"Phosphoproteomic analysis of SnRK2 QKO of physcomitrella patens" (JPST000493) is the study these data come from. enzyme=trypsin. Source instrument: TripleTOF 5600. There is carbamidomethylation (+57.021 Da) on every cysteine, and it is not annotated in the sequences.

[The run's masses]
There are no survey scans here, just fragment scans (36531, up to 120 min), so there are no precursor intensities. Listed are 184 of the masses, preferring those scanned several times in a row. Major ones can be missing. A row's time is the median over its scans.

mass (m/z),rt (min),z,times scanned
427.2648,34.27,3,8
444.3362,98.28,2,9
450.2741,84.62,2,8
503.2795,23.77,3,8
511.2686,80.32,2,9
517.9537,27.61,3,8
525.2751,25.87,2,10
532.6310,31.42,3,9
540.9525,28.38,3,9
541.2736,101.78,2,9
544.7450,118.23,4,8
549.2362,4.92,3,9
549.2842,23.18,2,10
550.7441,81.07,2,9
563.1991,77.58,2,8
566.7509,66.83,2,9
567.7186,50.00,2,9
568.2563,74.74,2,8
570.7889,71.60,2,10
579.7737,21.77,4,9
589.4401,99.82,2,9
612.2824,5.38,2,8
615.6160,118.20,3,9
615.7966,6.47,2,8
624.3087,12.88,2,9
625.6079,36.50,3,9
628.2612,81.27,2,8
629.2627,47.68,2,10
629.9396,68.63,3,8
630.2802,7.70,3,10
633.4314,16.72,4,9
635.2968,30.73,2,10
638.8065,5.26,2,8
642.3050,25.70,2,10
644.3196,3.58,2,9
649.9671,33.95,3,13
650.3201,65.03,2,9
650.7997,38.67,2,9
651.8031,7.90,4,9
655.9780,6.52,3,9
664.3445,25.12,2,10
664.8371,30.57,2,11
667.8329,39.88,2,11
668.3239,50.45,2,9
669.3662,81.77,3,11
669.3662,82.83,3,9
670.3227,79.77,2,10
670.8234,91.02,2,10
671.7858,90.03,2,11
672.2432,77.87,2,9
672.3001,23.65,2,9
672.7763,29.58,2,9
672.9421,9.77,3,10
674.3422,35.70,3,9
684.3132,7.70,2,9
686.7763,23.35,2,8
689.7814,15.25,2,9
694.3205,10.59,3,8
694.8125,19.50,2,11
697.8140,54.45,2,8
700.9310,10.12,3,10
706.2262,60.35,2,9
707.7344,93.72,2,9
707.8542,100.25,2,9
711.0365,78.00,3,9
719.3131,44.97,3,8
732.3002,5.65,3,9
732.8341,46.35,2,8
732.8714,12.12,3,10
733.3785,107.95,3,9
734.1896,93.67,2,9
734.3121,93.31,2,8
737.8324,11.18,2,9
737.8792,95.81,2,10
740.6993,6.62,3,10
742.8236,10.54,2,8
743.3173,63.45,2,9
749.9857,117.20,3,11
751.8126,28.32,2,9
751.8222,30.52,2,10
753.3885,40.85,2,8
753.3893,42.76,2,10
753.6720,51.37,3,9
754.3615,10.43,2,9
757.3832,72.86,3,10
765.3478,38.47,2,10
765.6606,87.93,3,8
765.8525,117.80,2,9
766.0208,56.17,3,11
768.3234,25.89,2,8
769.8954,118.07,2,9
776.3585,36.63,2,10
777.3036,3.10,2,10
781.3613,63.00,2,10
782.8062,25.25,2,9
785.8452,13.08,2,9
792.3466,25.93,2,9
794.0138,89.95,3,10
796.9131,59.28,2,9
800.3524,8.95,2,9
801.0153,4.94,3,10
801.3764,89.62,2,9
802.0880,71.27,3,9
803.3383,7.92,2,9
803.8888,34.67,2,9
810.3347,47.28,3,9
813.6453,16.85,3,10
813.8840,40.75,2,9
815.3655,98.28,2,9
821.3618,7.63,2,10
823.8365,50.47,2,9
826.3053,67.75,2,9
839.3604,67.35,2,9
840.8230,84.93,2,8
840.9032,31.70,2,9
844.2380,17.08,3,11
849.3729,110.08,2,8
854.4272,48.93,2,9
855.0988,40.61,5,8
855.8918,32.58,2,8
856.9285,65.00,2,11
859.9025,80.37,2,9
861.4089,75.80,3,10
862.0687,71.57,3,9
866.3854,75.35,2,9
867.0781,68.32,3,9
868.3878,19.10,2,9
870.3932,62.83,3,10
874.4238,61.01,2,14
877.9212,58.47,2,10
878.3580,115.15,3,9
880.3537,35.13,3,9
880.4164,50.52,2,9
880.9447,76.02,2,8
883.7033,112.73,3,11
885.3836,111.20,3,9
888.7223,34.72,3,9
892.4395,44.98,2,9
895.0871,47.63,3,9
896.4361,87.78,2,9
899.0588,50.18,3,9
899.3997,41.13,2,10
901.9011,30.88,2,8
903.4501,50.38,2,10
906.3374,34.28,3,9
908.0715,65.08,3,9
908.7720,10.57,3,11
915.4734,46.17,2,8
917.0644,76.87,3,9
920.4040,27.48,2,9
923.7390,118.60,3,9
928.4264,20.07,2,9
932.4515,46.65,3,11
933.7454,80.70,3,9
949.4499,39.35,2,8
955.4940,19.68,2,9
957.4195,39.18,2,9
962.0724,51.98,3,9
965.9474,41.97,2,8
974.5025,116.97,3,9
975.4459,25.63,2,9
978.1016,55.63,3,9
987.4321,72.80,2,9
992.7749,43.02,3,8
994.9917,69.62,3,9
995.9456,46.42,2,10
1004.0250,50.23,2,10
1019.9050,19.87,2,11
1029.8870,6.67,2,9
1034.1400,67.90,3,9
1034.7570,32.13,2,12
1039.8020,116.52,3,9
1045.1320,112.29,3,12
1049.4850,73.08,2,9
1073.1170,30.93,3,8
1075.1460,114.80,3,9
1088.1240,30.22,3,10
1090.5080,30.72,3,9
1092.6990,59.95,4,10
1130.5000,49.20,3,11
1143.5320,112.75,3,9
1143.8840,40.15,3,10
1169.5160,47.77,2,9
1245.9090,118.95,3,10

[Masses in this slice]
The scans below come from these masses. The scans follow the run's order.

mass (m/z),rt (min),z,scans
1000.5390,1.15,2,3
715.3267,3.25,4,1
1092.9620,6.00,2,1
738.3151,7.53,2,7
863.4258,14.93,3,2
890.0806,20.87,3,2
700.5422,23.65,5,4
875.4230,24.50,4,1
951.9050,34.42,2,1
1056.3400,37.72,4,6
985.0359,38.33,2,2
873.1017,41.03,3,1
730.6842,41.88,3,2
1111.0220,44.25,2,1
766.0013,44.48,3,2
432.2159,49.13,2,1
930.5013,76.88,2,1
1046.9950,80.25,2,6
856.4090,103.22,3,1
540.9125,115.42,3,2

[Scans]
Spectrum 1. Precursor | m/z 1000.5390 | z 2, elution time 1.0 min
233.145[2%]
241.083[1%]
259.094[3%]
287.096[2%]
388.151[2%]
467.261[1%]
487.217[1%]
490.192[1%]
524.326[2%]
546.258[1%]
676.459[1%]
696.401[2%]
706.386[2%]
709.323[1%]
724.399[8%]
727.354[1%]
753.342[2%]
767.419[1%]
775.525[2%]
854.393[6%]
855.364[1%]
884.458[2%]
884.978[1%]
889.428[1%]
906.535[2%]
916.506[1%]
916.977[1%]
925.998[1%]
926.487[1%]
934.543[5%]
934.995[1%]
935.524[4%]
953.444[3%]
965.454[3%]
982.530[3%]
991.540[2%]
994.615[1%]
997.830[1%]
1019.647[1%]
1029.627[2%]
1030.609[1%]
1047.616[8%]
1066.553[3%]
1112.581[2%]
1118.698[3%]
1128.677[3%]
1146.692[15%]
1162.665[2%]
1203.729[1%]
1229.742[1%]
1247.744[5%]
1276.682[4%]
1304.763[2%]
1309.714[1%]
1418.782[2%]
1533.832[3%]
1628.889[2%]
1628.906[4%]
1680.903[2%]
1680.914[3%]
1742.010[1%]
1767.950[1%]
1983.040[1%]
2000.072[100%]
Matched peaks:
p: 2000.07
b(10): 1146.69
b(9): 1047.62
b(6): 724.40
y(8): 854.39
b(8): 934.54
b(11): 1247.74
y(15): 1628.91
y(12): 1276.68
b(10)-H2O: 1128.68
y(9): 953.44
b(14): 1533.83
a(10): 1118.70
b(2): 259.09
y(10): 1066.55
int(TGND): 388.15
p-H2O^2+: 991.54
b(16)^2+: 884.46
y(7): 753.34
b(15): 1680.90
b(9)-H2O: 1029.63
b(6)-H2O: 706.39
b(13): 1418.78
b(12): 1304.76
b(17)-NH3^2+: 926.49
b(16): 1767.95
b(9)-NH3: 1030.61
b(17)^2+: 935.00
y(16): 1742.01
b(17)-H2O^2+: 926.00
b(14)^2+: 767.42
b(11)-H2O: 1229.74
b(2)-H2O: 241.08
Rank 1: EEIPRVPIIVTGNDFSTL
Match confidence: 0.99

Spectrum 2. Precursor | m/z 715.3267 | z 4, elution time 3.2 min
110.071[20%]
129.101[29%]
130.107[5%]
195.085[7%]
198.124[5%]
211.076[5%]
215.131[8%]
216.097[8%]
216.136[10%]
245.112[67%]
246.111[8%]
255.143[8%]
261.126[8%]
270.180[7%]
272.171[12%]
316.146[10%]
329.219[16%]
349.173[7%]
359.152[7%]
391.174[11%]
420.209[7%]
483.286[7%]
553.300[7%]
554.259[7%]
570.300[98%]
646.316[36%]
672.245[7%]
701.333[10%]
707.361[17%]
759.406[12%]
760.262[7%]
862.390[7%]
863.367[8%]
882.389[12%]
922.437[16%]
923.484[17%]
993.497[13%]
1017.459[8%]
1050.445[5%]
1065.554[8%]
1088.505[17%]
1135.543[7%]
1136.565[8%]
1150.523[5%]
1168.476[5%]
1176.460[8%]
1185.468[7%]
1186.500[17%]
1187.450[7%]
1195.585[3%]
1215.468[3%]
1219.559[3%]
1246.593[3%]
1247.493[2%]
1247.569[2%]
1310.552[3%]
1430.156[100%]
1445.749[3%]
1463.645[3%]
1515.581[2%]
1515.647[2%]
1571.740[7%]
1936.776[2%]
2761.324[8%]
Matched peaks:
y(5): 570.30
Imm-H: 110.07
y(6): 707.36
y(9): 922.44
b(3): 329.22
y(10): 993.50
y(2): 272.17
b(2): 216.14
int(AGS): 216.10
y(2)-NH3: 255.14
b(10): 1176.46
y(12): 1135.54
b(2)-H2O: 198.12
Rank 1: SKLESDS(+79.97)PDHISSLM(+15.99)AAAGSAHPSNPR
Match confidence: 0.60
Alternative assignments: SKLES(+79.97)DSPDHISSLM(+15.99)AAAGSAHPSNPR, probability 0.15

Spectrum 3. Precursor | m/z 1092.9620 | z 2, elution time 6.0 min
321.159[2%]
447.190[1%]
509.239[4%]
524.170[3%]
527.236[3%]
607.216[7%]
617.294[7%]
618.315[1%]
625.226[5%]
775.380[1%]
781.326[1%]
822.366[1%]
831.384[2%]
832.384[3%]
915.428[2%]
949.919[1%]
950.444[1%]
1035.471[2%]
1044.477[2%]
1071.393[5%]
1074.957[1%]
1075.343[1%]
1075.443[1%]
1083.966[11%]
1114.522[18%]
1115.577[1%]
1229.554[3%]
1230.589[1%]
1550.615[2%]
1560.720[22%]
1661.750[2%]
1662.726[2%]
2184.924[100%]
Matched peaks:
p: 2184.92
y(17): 1560.72
y(13): 1114.52
p-H2O^2+: 1083.97
b(6)-H2O: 607.22
y(7): 617.29
b(10): 1071.39
b(6): 625.23
y(12)^2+: 509.24
y(10): 832.38
y(14): 1229.55
b(5): 524.17
b(6)-H3PO4: 527.24
b(16)-H2O: 1550.62
y(18): 1661.75
y(18)^2+: 831.38
y(20)^2+: 915.43
y(18)-H2O^2+: 822.37
y(9): 775.38
y(21)-H3PO4^2+: 949.92
int(PSFD): 447.19
Rank 1: TSS(+79.97)PATPSFDPNAGGTPGSGSGR
Match confidence: 0.75
Alternative assignments: TS(+79.97)SPATPSFDPNAGGTPGSGSGR, probability 0.10

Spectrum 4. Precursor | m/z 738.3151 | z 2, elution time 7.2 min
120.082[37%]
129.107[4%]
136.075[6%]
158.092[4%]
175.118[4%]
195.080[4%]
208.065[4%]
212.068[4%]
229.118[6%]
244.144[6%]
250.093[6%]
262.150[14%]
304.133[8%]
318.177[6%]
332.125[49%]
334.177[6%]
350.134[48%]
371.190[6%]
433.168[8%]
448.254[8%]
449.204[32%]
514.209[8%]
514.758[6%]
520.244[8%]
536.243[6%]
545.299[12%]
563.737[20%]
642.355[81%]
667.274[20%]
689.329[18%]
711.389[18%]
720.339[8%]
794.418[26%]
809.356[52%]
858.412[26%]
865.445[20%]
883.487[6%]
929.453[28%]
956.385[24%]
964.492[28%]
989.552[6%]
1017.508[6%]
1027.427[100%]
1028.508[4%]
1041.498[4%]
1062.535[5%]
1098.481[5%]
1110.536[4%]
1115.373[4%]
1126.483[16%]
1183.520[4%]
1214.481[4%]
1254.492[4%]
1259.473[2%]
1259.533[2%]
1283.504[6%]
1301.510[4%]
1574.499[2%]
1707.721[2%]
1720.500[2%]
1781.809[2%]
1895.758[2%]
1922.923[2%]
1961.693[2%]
Matched peaks:
y(9): 1027.43
y(6): 642.36
y(7): 809.36
b(3)-H2O: 332.13
b(3): 350.13
Imm-F: 120.08
b(4): 449.20
y(9)-H3PO4: 929.45
y(8)-H3PO4: 858.41
y(8): 956.39
b(6): 667.27
y(7)-H3PO4: 711.39
p-H3PO4^2+: 689.33
y(10): 1126.48
y(2): 262.15
y(5): 545.30
b(5): 520.24
y(4): 448.25
y(9)^2+: 514.21
y(2)-H2O: 244.14
int(SFV): 334.18
int(PSVS): 371.19
y(10)-H3PO4^2+: 514.76
b(12)-H2O: 1283.50
y(10)-H3PO4: 1028.51
y(1)-NH3: 158.09
y(1): 175.12
b(11): 1214.48
b(12): 1301.51
Rank 1: DSFVAM(+15.99)S(+79.97)PPSVSR
Match confidence: 0.99

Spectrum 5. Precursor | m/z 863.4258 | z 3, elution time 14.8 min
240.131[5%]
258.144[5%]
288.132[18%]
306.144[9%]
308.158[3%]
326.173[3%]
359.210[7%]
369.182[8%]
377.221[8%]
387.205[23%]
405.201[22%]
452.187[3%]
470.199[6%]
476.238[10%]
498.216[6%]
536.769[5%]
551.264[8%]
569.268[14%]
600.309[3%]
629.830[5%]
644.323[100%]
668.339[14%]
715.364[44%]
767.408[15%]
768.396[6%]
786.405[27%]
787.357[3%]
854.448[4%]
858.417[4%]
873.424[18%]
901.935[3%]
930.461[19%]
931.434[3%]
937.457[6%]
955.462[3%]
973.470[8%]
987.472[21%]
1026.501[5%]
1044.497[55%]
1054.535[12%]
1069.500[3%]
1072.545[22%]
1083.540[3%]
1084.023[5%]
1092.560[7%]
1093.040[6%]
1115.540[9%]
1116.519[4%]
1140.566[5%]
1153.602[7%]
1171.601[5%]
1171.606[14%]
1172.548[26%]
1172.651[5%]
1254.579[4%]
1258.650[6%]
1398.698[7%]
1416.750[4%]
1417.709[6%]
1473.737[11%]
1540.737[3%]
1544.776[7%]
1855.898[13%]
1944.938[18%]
Matched peaks:
y(6): 644.32
y(12): 1044.50
y(7): 715.36
y(8): 786.41
y(14): 1172.55
b(4)-H2O: 387.21
y(3): 405.20
b(13): 1072.55
y(11): 987.47
y(10): 930.46
y(9): 873.42
b(3)-H2O: 288.13
b(25): 1944.94
b(14): 1171.61
b(24)-H2O: 1855.90
b(13)-H2O: 1054.54
b(18): 1473.74
y(4): 476.24
b(3): 306.14
y(13): 1115.54
b(12): 973.47
b(17)-H2O: 1398.70
b(14)-H2O: 1153.60
b(19): 1544.78
y(8)-H2O: 768.40
b(15): 1258.65
y(2)-H2O: 258.14
y(27)-NH3^2+: 1084.02
y(12)-H2O: 1026.50
b(12)-H2O: 955.46
y(27)-H2O^2+: 1083.54
Rank 1: FASVPSGGGGGVVVSSAGAGGGSAAPAAEEK
Match confidence: 0.99

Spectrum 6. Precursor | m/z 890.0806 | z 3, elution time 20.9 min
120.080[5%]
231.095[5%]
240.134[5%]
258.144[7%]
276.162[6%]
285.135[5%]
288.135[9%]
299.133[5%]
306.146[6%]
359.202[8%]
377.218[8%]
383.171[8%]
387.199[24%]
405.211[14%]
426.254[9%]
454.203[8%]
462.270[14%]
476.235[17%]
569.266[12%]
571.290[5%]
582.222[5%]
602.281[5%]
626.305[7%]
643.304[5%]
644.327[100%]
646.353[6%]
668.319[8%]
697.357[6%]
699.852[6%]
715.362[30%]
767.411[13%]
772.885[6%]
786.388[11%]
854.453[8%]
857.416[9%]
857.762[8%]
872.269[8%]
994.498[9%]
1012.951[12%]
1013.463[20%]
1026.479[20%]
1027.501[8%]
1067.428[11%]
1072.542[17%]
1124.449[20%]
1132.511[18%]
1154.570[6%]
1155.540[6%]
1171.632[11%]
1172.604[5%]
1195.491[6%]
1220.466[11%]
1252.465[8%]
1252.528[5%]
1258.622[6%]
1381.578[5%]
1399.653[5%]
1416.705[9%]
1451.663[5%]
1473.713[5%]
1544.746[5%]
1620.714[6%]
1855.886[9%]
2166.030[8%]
Relative to scan 5, this peptide measures about 79.96 Da heavier. Recurring here: scan 5's b(14), b(15), b(18), b(19), y(4), y(6), y(7) and y(8). Moved by the same mass: that scan's y(11) to 1067.43, y(12) to 1124.45, y(13) to 1195.49, y(14) to 1252.53.
Matched peaks:
y(6): 644.33
y(7): 715.36
b(4)-H2O: 387.20
y(12)-H3PO4: 1026.48
y(12): 1124.45
y(27)^2+: 1132.51
y(4): 476.24
b(13): 1072.54
b(4): 405.21
y(11): 1067.43
y(8): 786.39
b(14): 1171.63
b(17): 1416.71
b(3)-H2O: 288.14
p-H3PO4^3+: 857.42
b(24)-H3PO4: 1855.89
a(4): 377.22
b(28)-H3PO4: 2166.03
y(2)-H2O: 258.14
y(6)-H2O: 626.31
b(3): 306.15
y(7)-H2O: 697.36
y(13): 1195.49
b(15): 1258.62
int(AAP): 240.13
Imm-F: 120.08
int(PSGG): 299.13
b(6)-H2O: 571.29
y(14): 1252.53
y(17)-H3PO4: 1399.65
b(18): 1473.71
b(19): 1544.75
Rank 1: FASVPSGGGGGVVVSSAGAGGGS(+79.97)AAPAAEEK
Match confidence: 0.90

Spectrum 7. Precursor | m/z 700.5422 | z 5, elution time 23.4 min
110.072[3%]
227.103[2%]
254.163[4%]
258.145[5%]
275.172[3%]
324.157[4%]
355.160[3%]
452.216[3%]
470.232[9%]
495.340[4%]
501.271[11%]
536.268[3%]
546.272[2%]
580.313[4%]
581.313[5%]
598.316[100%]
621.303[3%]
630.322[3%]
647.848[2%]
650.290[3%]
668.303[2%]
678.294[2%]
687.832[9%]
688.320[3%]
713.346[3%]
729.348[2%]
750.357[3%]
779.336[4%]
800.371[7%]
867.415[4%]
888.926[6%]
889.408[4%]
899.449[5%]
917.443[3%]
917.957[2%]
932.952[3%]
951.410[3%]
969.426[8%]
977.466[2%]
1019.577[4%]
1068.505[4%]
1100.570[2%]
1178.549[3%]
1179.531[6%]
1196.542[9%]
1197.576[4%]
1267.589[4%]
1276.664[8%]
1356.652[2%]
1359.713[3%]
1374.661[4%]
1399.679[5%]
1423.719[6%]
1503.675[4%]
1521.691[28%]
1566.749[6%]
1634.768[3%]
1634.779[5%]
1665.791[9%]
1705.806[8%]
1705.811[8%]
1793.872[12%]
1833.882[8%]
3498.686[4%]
Matched peaks:
y(5): 598.32
b(13): 1521.69
y(16): 1793.87
y(4): 501.27
b(12)^2+: 687.83
y(15): 1665.79
b(15): 1705.81
b(12)-H3PO4: 1276.66
b(16): 1833.88
y(7): 800.37
y(14): 1566.75
b(13)-H3PO4: 1423.72
y(16)-NH3^2+: 888.93
y(8): 899.45
y(2)-NH3: 258.15
y(5)-H2O: 580.31
p: 3498.69
b(4): 495.34
b(2): 254.16
b(23)^3+: 867.42
int(PPE): 324.16
b(13)-H2O: 1503.68
b(9)-H3PO4: 1019.58
b(12): 1374.66
y(2): 275.17
b(11)^2+: 630.32
y(6): 713.35
b(11)-H2O^2+: 621.30
int(PPEQ): 452.22
b(16)^2+: 917.44
int(PEQ): 355.16
Imm-H: 110.07
b(14): 1634.77
y(17)^2+: 932.95
int(PE): 227.10
b(12)-H2O: 1356.65
Rank 1: RPLKPSRS(+79.97)DAADM(+15.99)LAQVESNHTVVSDPPEQK
Match confidence: 0.50
Alternative assignments: RPLKPS(+79.97)RSDAADM(+15.99)LAQVESNHTVVSDPPEQK, probability 0.50

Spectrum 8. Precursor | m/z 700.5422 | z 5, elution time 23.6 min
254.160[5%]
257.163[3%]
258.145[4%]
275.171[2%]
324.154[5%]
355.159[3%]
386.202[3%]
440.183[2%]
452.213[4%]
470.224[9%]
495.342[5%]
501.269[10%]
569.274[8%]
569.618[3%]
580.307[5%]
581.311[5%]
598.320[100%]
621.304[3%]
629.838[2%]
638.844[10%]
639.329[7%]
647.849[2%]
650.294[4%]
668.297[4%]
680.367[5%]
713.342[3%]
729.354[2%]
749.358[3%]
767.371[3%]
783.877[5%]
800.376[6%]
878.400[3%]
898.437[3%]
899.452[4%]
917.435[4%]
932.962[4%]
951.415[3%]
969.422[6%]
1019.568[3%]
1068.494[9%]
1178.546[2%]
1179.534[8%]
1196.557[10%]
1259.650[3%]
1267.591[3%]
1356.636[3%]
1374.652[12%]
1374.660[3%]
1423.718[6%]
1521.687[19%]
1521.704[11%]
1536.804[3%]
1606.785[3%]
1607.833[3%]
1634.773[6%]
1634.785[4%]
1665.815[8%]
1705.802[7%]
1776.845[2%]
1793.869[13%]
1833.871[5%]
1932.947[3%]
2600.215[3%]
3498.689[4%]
Matched peaks:
y(5): 598.32
b(13): 1521.69
y(16): 1793.87
b(12): 1374.65
b(12)-H3PO4^2+: 638.84
y(4): 501.27
b(15)^3+: 569.27
y(15): 1665.82
b(15): 1705.80
y(7): 800.38
b(14): 1634.77
b(13)-H3PO4: 1423.72
y(14)^2+: 783.88
b(16): 1833.87
y(5)-H2O: 580.31
int(PPE): 324.15
b(4): 495.34
b(2): 254.16
y(8): 899.45
y(2)-NH3: 258.15
y(17)^2+: 932.96
int(PPEQ): 452.21
p: 3498.69
b(16)^2+: 917.44
b(15)-H3PO4: 1607.83
b(12)-H2O: 1356.64
int(PEQ): 355.16
b(17): 1932.95
b(14)-H3PO4: 1536.80
a(14): 1606.79
b(11): 1259.65
b(23): 2600.22
y(2)-H2O: 257.16
y(3)-H2O: 386.20
b(11)-H2O^2+: 621.30
b(9)-H3PO4: 1019.57
y(6): 713.34
y(2): 275.17
y(16)-NH3: 1776.85
Rank 1: RPLKPSRS(+79.97)DAADM(+15.99)LAQVESNHTVVSDPPEQK
Match confidence: 0.50
Alternative assignments: RPLKPS(+79.97)RSDAADM(+15.99)LAQVESNHTVVSDPPEQK, probability 0.50

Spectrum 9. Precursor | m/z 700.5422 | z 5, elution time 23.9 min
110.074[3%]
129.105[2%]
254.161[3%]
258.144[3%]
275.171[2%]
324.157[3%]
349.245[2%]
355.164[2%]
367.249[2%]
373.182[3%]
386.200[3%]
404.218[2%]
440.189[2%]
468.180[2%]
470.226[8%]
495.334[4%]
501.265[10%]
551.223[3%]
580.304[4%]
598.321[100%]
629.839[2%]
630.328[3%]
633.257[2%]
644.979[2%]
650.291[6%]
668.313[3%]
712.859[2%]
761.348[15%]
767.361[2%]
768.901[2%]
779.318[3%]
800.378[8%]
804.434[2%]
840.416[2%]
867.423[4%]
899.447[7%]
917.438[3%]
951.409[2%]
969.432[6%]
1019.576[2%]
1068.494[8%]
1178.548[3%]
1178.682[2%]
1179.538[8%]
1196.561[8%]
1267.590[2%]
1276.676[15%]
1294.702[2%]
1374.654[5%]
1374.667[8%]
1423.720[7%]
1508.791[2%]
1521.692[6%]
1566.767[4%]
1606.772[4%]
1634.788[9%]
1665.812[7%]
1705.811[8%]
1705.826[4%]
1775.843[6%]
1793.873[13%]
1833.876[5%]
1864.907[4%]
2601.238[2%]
Matched peaks:
y(5): 598.32
b(13)^2+: 761.35
b(12)-H3PO4: 1276.68
y(16): 1793.87
y(4): 501.27
b(14): 1634.79
b(15): 1705.81
y(7): 800.38
y(8): 899.45
y(15): 1665.81
b(13)-H3PO4: 1423.72
b(13): 1521.69
y(16)-H2O: 1775.84
b(12): 1374.65
b(16): 1833.88
b(4): 495.33
y(5)-H2O: 580.30
y(17): 1864.91
b(23)^3+: 867.42
a(14): 1606.77
y(2)-NH3: 258.14
b(16)^2+: 917.44
int(PPE): 324.16
b(2): 254.16
b(11)^2+: 630.33
Imm-H: 110.07
y(3)-H2O: 386.20
b(17)^3+: 644.98
y(2): 275.17
b(14)-H3PO4^2+: 768.90
y(3): 404.22
b(9)-H3PO4: 1019.58
int(PEQ): 355.16
b(3): 367.25
int(SNHT): 440.19
Rank 1: RPLKPSRS(+79.97)DAADM(+15.99)LAQVESNHTVVSDPPEQK
Match confidence: 0.50
Alternative assignments: RPLKPS(+79.97)RSDAADM(+15.99)LAQVESNHTVVSDPPEQK, probability 0.50

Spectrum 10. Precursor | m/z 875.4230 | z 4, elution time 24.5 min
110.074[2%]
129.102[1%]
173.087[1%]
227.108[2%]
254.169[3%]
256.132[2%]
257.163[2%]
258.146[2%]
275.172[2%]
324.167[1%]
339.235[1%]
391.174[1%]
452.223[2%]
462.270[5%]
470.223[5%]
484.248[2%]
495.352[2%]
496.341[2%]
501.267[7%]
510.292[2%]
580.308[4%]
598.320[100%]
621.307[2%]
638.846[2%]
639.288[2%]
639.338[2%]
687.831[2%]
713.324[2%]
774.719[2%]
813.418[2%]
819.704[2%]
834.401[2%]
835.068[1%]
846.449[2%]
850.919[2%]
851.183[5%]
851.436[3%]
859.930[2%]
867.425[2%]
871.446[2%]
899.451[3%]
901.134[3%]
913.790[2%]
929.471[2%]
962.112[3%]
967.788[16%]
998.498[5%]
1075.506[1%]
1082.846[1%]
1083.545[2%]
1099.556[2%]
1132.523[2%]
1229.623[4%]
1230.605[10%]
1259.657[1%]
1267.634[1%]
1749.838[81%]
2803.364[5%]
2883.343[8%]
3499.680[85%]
Matched peaks:
y(5): 598.32
p^2+: 1749.84
b(26)^3+: 967.79
b(26)-H2O: 2883.34
y(4): 501.27
y(9): 998.50
b(26)-H3PO4: 2803.36
y(5)-H2O: 580.31
y(8): 899.45
int(NHTV): 452.22
b(9)-H3PO4^2+: 510.29
b(11)-H2O^2+: 621.31
b(12)-H3PO4^2+: 638.85
p-H3PO4^4+: 850.92
y(10): 1099.56
b(23)^3+: 867.43
Imm-H: 110.07
y(2)-H2O: 257.16
y(2)-NH3: 258.15
y(2): 275.17
b(22)^3+: 834.40
b(12)^2+: 687.83
y(4)-NH3: 484.25
y(1)-H2O: 129.10
b(29)^3+: 1075.51
Rank 1: RPLKPS(+79.97)RSDAADM(+15.99)LAQVESNHTVVSDPPEQK
Match confidence: 0.45
Alternative assignments: RPLKPSRS(+79.97)DAADM(+15.99)LAQVESNHTVVSDPPEQK, probability 0.45

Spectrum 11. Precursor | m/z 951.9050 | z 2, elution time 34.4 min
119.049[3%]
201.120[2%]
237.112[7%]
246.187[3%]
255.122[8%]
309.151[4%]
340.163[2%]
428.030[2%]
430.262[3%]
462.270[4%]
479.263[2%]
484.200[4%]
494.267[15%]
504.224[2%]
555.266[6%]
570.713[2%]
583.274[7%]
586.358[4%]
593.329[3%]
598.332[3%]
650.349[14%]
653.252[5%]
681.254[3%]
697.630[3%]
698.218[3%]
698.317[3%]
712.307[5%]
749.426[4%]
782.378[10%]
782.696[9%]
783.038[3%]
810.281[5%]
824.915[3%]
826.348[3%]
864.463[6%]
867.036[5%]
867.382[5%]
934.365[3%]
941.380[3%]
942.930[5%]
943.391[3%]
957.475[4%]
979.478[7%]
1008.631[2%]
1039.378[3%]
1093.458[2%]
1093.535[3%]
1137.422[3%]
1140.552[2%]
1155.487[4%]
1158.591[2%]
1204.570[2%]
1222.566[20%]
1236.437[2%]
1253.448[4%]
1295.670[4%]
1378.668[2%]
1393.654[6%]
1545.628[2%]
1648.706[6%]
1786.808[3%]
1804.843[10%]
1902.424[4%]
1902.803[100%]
Matched peaks:
p: 1902.80
y(11): 1222.57
y(4): 494.27
y(6): 650.35
b(6)-H3PO4: 583.27
y(9): 979.48
y(8): 864.46
b(7)-H3PO4: 712.31
b(7): 810.28
b(5)-H3PO4: 484.20
b(11)-H3PO4: 1155.49
y(7): 749.43
b(11): 1253.45
y(6)-CH4SO: 586.36
y(10): 1093.54
b(6): 681.25
b(9): 1039.38
b(8)-H3PO4: 826.35
p-NH3^2+: 943.39
b(9)-H3PO4: 941.38
y(5): 593.33
y(14): 1545.63
y(11)-H2O: 1204.57
b(11)-NH3: 1236.44
y(13): 1378.67
a(2): 201.12
Rank 1: DLES(+79.97)GVENDDVGVTM(+15.99)VK
Match confidence: 0.99

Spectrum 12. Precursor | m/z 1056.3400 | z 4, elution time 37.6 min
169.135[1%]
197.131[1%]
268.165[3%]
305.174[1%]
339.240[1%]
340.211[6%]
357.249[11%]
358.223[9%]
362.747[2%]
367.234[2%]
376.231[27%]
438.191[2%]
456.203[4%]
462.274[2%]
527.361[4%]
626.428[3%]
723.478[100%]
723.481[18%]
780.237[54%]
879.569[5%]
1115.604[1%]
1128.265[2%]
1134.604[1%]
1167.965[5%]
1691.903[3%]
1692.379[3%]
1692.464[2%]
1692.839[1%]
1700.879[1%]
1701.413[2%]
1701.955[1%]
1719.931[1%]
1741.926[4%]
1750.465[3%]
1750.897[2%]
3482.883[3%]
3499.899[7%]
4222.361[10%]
Matched peaks: none
Rank 1: no reliable match

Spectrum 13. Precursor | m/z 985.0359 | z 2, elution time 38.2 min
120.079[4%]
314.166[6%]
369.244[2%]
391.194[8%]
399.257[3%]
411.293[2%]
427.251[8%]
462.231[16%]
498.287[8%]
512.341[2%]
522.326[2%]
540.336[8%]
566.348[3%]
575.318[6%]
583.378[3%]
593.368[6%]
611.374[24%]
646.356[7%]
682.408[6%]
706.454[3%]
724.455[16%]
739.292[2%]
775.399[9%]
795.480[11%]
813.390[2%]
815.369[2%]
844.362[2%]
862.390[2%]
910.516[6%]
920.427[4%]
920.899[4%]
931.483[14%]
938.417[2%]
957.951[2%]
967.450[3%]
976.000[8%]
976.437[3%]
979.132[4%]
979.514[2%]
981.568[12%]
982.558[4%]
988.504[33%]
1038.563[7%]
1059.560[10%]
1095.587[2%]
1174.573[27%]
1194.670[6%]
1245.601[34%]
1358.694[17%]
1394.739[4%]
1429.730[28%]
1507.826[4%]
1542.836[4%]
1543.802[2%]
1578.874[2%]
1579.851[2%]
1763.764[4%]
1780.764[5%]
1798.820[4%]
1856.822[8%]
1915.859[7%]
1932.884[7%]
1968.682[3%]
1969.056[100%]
Matched peaks:
p: 1969.06
y(13): 1245.60
y(10): 988.50
y(15): 1429.73
y(12): 1174.57
b(6): 611.37
y(14): 1358.69
b(7): 724.46
y(4): 462.23
y(9): 931.48
b(10): 981.57
y(11): 1059.56
y(7): 775.40
b(5): 540.34
y(3): 391.19
b(4): 427.25
b(11): 1038.56
y(6): 646.36
b(9): 910.52
y(5): 575.32
b(13): 1194.67
b(3): 314.17
b(6)-H2O: 593.37
b(16): 1507.83
y(16): 1542.84
b(15): 1394.74
a(4): 399.26
a(6): 583.38
b(7)-H2O: 706.45
b(17): 1578.87
b(12): 1095.59
int(ALLL): 411.29
a(5): 512.34
b(5)-H2O: 522.33
Rank 1: EALLLAIADAGGVEALASER
Match confidence: 0.99

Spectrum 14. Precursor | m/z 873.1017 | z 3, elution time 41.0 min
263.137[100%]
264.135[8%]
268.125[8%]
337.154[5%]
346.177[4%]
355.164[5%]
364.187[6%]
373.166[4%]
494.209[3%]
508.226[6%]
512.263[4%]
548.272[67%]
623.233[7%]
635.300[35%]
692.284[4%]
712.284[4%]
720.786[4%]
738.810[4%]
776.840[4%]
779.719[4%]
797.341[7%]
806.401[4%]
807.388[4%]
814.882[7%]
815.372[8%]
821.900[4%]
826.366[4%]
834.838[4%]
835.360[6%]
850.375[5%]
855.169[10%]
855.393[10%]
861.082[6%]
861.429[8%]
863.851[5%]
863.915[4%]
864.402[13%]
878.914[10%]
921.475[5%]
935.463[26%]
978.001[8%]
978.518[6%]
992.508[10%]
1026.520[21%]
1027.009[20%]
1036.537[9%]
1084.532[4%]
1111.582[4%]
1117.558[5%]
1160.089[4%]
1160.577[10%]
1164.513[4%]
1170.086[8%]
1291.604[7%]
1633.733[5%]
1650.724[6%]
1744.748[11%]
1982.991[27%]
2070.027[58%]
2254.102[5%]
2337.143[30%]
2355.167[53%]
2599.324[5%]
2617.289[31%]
Matched peaks:
y(2): 263.14
y(5): 548.27
b(19): 2070.03
b(22): 2355.17
y(6): 635.30
p: 2617.29
b(22)-H2O: 2337.14
b(18): 1982.99
b(17)^2+: 935.46
b(19)-H2O^2+: 1026.52
b(19)-NH3^2+: 1027.01
b(16)^2+: 878.91
b(6): 623.23
b(12): 1291.60
y(3): 364.19
b(8): 850.38
b(21): 2254.10
y(3)-H2O: 346.18
b(15)^2+: 821.90
b(5): 494.21
Rank 1: DPSGHEINALEQHITNLLSPSTPF
Match confidence: 0.90

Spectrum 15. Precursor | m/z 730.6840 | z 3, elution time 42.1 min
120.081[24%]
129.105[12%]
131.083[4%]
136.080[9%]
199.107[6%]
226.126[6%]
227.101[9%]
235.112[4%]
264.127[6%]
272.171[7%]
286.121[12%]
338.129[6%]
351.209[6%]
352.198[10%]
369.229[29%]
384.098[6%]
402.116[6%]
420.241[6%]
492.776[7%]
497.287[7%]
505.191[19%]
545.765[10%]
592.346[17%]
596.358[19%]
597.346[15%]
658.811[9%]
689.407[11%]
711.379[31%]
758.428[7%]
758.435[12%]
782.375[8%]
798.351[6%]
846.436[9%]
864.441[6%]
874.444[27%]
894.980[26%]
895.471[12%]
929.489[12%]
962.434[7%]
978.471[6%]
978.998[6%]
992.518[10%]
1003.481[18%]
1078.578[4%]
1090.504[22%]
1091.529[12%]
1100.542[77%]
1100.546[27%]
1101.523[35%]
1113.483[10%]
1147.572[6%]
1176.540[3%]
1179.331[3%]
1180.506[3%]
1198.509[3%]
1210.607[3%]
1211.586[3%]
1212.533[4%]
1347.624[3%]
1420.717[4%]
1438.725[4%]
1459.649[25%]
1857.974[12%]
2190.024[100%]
Matched peaks:
y(9): 1100.54
y(6): 711.38
y(3): 369.23
y(7): 874.44
y(15)^2+: 894.98
Imm-F: 120.08
b(9): 1090.50
y(5): 596.36
int(PEYD): 505.19
y(8): 1003.48
y(16)-H3PO4^2+: 929.49
y(16)-H3PO4: 1857.97
int(PPRPLQ): 689.41
y(3)-NH3: 352.20
b(9)^2+: 545.77
b(9)-H3PO4: 992.52
y(14)^2+: 846.44
int(PE): 227.10
b(11)^2+: 658.81
y(2): 272.17
y(4): 497.29
b(8): 962.43
b(3)-H2O: 384.10
int(PE-CO): 199.11
y(16)^2+: 978.47
b(2): 235.11
y(12)-H2O: 1420.72
y(12): 1438.73
y(10)-H2O: 1210.61
y(10)-NH3: 1211.59
Rank 1: FSS(+79.97)PPRPLQPEYDVQPPR
Match confidence: 0.99

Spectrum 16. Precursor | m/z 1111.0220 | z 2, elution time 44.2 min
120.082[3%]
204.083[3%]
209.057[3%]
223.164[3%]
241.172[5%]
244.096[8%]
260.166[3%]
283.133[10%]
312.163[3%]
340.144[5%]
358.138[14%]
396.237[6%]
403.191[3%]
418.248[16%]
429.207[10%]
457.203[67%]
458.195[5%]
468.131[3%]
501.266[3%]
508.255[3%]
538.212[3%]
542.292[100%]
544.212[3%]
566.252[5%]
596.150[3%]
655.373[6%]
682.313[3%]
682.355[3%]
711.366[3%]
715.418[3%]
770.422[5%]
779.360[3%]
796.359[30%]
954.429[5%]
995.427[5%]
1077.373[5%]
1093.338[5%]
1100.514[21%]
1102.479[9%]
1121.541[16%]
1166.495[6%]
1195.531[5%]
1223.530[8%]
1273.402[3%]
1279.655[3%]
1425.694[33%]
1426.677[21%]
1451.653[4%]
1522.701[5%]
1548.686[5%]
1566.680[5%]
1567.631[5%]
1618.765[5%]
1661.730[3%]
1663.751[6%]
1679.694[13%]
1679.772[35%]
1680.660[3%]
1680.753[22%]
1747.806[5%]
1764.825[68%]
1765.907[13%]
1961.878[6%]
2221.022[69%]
Matched peaks:
y(5): 542.29
y(16): 1764.83
b(4): 457.20
b(15): 1679.77
y(13): 1425.69
b(7): 796.36
y(10): 1100.51
b(10): 1121.54
b(3): 358.14
a(4): 429.21
b(2): 244.10
y(6): 655.37
b(18): 1961.88
y(14)-NH3: 1522.70
b(14)-H2O: 1548.69
b(14): 1566.68
y(16)-NH3: 1747.81
b(13): 1451.65
b(15)-H2O: 1661.73
b(6): 682.31
Rank 1: DQNVPQNPEVSNEDLPGQLQ
Match confidence: 0.99

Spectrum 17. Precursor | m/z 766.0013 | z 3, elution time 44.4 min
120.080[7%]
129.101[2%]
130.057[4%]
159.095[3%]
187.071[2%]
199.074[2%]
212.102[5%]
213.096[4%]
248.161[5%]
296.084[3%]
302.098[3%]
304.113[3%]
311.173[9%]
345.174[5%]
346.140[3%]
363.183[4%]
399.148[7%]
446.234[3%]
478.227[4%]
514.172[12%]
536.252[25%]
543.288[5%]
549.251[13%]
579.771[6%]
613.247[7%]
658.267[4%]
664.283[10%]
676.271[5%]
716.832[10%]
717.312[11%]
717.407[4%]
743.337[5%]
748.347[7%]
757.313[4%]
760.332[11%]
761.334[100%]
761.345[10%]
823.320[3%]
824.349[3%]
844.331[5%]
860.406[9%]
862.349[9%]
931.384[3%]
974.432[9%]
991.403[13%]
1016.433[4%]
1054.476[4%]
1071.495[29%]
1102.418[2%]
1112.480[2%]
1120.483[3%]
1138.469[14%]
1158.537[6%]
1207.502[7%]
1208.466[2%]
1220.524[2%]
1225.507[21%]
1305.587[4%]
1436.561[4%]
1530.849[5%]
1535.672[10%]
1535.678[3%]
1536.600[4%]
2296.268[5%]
Matched peaks:
y(7): 761.33
y(10): 1071.50
y(10)^2+: 536.25
b(10): 1225.51
b(9): 1138.47
y(5): 549.25
b(8): 991.40
p-NH3^3+: 760.33
y(6): 664.28
b(13): 1535.67
y(8): 860.41
y(9): 974.43
int(PNV): 311.17
b(7): 862.35
int(PDAD): 399.15
b(10)-H2O: 1207.50
Imm-F: 120.08
b(10)^2+: 613.25
y(11)^2+: 579.77
y(11): 1158.54
y(2): 248.16
int(PN): 212.10
b(6): 676.27
b(3): 345.17
b(7)-H2O: 844.33
y(3): 363.18
b(6)-H2O: 658.27
y(10)-NH3: 1054.48
y(12): 1305.59
int(DAD): 302.10
int(TDS): 304.11
y(1)-H2O: 129.10
int(DA): 187.07
b(10)-NH3: 1208.47
Rank 1: DKTDSEWEFSPNVPDADDTK
Match confidence: 0.99

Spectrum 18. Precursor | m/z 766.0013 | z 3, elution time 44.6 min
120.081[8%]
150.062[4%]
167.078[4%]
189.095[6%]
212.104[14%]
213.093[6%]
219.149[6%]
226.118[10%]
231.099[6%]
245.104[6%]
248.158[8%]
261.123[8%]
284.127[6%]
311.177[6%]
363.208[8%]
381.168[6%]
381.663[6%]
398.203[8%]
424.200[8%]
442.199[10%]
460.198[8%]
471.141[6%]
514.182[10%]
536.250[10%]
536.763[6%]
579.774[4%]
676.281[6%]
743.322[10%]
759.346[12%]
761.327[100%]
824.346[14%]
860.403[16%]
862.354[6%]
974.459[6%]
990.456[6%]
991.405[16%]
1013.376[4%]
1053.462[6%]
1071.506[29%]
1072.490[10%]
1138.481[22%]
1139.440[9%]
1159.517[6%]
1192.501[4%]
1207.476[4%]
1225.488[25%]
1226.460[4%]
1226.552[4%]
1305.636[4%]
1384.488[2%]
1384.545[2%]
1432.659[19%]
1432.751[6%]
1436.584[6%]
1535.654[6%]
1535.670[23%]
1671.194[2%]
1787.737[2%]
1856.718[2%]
The same precursor as scan 17 and at about the same time. The peaks in common include that scan's b(10), b(13), y(2), y(7), y(8), y(10), y(10)^2+ and y(11)^2+.
Matched peaks:
y(7): 761.33
y(10): 1071.51
b(10): 1225.49
b(13): 1535.67
b(9): 1138.48
y(8): 860.40
b(8): 991.41
int(PN): 212.10
b(13)-H2O^2+: 759.35
y(10)^2+: 536.25
b(2)-H2O: 226.12
b(4)-H2O: 442.20
int(PDADD): 514.18
y(7)-H2O: 743.32
Imm-F: 120.08
y(2): 248.16
int(SPNV): 398.20
b(4): 460.20
b(7): 862.35
y(4)-NH3^2+: 231.10
y(7)^2+: 381.17
b(6): 676.28
y(9): 974.46
b(12): 1436.58
y(11)^2+: 579.77
b(10)-H2O: 1207.48
Rank 1: DKTDSEWEFSPNVPDADDTK
Match confidence: 0.99

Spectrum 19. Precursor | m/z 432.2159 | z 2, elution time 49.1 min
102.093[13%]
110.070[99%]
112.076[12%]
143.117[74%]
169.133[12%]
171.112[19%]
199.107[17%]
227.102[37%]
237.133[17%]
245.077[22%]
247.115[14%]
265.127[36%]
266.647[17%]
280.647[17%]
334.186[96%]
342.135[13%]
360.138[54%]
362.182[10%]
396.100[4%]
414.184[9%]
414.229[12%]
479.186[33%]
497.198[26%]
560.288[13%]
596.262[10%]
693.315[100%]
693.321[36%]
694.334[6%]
Matched peaks:
Imm-H: 110.07
int(PVH): 334.19
a(2): 143.12
y(3): 360.14
int(PE): 227.10
y(6): 693.32
y(4)-H2O: 479.19
y(4): 497.20
y(2)-H2O: 245.08
b(2): 171.11
int(PE-CO): 199.11
int(VH): 237.13
y(3)-H2O: 342.14
y(5): 596.26
Rank 1: AVPVHPED
Match confidence: 0.99

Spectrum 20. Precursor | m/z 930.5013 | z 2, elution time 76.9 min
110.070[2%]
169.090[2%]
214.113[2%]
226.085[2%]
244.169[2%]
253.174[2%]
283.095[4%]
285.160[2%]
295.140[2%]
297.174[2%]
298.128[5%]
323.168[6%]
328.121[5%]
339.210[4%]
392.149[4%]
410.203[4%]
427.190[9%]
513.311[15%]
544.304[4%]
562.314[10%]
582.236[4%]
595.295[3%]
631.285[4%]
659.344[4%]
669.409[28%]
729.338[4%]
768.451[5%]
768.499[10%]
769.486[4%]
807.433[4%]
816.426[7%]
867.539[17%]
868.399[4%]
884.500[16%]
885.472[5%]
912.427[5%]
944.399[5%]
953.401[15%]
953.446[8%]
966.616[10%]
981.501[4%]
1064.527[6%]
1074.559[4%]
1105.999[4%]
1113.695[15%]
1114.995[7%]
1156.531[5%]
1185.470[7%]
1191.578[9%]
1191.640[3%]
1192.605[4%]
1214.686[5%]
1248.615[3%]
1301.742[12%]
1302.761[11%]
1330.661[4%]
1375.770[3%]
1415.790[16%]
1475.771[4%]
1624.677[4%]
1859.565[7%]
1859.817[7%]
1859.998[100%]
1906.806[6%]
Matched peaks:
p: 1860.00
y(7): 669.41
y(9): 867.54
y(14): 1415.79
y(5): 513.31
y(11): 1113.70
y(13): 1301.74
y(10): 966.62
b(12): 1191.58
b(5)-H2O: 427.19
b(17)^2+: 816.43
b(4)-H2O: 328.12
b(17)-H2O^2+: 807.43
b(14)-NH3: 1330.66
b(16): 1475.77
b(13): 1248.62
Rank 1: NGSSVNSTFVVVGVGARPL
Match confidence: 0.99

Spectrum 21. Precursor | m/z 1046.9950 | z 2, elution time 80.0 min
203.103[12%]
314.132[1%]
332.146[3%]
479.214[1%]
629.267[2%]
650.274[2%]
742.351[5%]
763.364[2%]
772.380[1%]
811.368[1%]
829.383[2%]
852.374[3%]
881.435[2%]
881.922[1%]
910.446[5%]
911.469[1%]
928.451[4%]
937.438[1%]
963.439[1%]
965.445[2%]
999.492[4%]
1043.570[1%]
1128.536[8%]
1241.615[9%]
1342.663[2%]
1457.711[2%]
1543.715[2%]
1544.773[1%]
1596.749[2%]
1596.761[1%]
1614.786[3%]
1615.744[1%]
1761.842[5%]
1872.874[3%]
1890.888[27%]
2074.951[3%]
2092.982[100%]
Matched peaks:
p: 2092.98
b(17): 1890.89
y(2): 203.10
b(11): 1241.62
b(10): 1128.54
b(16): 1761.84
b(6): 742.35
b(8)-H2O: 910.45
b(9): 999.49
b(8): 928.45
y(3): 332.15
y(8): 852.37
b(17)-H2O: 1872.87
b(15): 1614.79
b(5): 629.27
b(7): 829.38
b(12): 1342.66
b(14)-H2O^2+: 763.36
b(7)-H2O: 811.37
b(14)^2+: 772.38
y(4): 479.21
b(15)-H2O: 1596.76
y(3)-H2O: 314.13
b(17)-NH3^2+: 937.44
Rank 1: AYHEQLSVAEITNSAFEPS
Match confidence: 0.99

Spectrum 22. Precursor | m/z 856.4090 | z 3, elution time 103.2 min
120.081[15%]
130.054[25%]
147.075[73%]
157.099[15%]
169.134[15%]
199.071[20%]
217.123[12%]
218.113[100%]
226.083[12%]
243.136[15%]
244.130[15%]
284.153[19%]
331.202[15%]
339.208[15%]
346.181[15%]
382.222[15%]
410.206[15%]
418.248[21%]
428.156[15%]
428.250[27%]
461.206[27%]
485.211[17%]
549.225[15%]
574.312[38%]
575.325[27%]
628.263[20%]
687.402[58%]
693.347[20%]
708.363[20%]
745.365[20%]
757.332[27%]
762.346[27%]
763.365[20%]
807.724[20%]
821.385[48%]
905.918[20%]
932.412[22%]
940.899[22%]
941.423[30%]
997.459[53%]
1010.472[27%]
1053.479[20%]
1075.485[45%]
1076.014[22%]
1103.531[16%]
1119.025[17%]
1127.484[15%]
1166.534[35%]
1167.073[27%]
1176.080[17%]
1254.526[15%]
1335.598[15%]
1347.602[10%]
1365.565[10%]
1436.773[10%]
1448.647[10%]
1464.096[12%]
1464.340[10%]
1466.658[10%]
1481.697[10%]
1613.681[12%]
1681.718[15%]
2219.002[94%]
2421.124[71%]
Matched peaks:
y(2): 218.11
b(21)-H2O: 2219.00
y(1): 147.08
b(23): 2421.12
y(7): 687.40
b(18)^2+: 997.46
b(20)^2+: 1075.49
y(6): 574.31
b(22)-H2O^2+: 1166.53
b(17)-NH3^2+: 932.41
b(17)^2+: 940.90
y(20)-NH3^2+: 1053.48
b(21)^2+: 1119.03
Imm-F: 120.08
int(KD): 244.13
y(3): 331.20
b(14): 1613.68
Rank 1: ISPFTDYNDSKDDDPVALGVSIAQ
Match confidence: 0.90

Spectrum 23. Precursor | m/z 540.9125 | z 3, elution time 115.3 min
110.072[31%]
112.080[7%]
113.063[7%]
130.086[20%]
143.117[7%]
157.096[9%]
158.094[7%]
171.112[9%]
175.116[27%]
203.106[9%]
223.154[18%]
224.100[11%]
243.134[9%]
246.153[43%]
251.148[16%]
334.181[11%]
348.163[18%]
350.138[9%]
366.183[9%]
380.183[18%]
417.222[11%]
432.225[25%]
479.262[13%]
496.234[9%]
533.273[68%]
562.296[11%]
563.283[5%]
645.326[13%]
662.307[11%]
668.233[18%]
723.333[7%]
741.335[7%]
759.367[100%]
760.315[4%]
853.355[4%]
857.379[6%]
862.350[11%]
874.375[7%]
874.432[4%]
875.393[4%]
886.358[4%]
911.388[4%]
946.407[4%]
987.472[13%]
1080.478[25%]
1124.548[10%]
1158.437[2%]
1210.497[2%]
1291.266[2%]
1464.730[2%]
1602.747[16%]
Matched peaks:
y(7): 759.37
y(5): 533.27
y(2): 246.15
Imm-H: 110.07
y(1): 175.12
y(4): 432.23
int(IH-CO): 223.15
y(7)^2+: 380.18
int(IH): 251.15
int(IHID): 479.26
y(9): 987.47
y(6): 662.31
y(10): 1124.55
b(2): 203.11
y(1)-NH3: 158.09
y(8): 874.38
y(8)-NH3: 857.38
Rank 1: TTT(+79.97)IHIDPETGEAR
Match confidence: 0.60
Alternative assignments: TT(+79.97)TIHIDPETGEAR, probability 0.20; T(+79.97)TTIHIDPETGEAR, probability 0.15

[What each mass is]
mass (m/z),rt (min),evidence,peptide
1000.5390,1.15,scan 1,EEIPRVPIIVTGNDFSTL
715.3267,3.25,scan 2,SKLESDS(+79.97)PDHISSLM(+15.99)AAAGSAHPSNPR (uncertain)
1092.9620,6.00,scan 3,TSS(+79.97)PATPSFDPNAGGTPGSGSGR (site uncertain)
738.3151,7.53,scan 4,DSFVAM(+15.99)S(+79.97)PPSVSR
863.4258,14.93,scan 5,FASVPSGGGGGVVVSSAGAGGGSAAPAAEEK
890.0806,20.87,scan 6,FASVPSGGGGGVVVSSAGAGGGS(+79.97)AAPAAEEK
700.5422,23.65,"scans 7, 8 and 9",RPLKPSRS(+79.97)DAADM(+15.99)LAQVESNHTVVSDPPEQK (site uncertain)
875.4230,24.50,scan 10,RPLKPS(+79.97)RSDAADM(+15.99)LAQVESNHTVVSDPPEQK (site uncertain)
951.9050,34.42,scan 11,DLES(+79.97)GVENDDVGVTM(+15.99)VK
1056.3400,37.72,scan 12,unknown
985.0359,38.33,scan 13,EALLLAIADAGGVEALASER
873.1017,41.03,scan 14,DPSGHEINALEQHITNLLSPSTPF
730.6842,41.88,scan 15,FSS(+79.97)PPRPLQPEYDVQPPR
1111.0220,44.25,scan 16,DQNVPQNPEVSNEDLPGQLQ
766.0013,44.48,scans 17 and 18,DKTDSEWEFSPNVPDADDTK
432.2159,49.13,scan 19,AVPVHPED
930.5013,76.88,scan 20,NGSSVNSTFVVVGVGARPL
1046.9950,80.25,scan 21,AYHEQLSVAEITNSAFEPS
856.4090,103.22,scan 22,ISPFTDYNDSKDDDPVALGVSIAQ
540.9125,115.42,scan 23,TTT(+79.97)IHIDPETGEAR (site uncertain)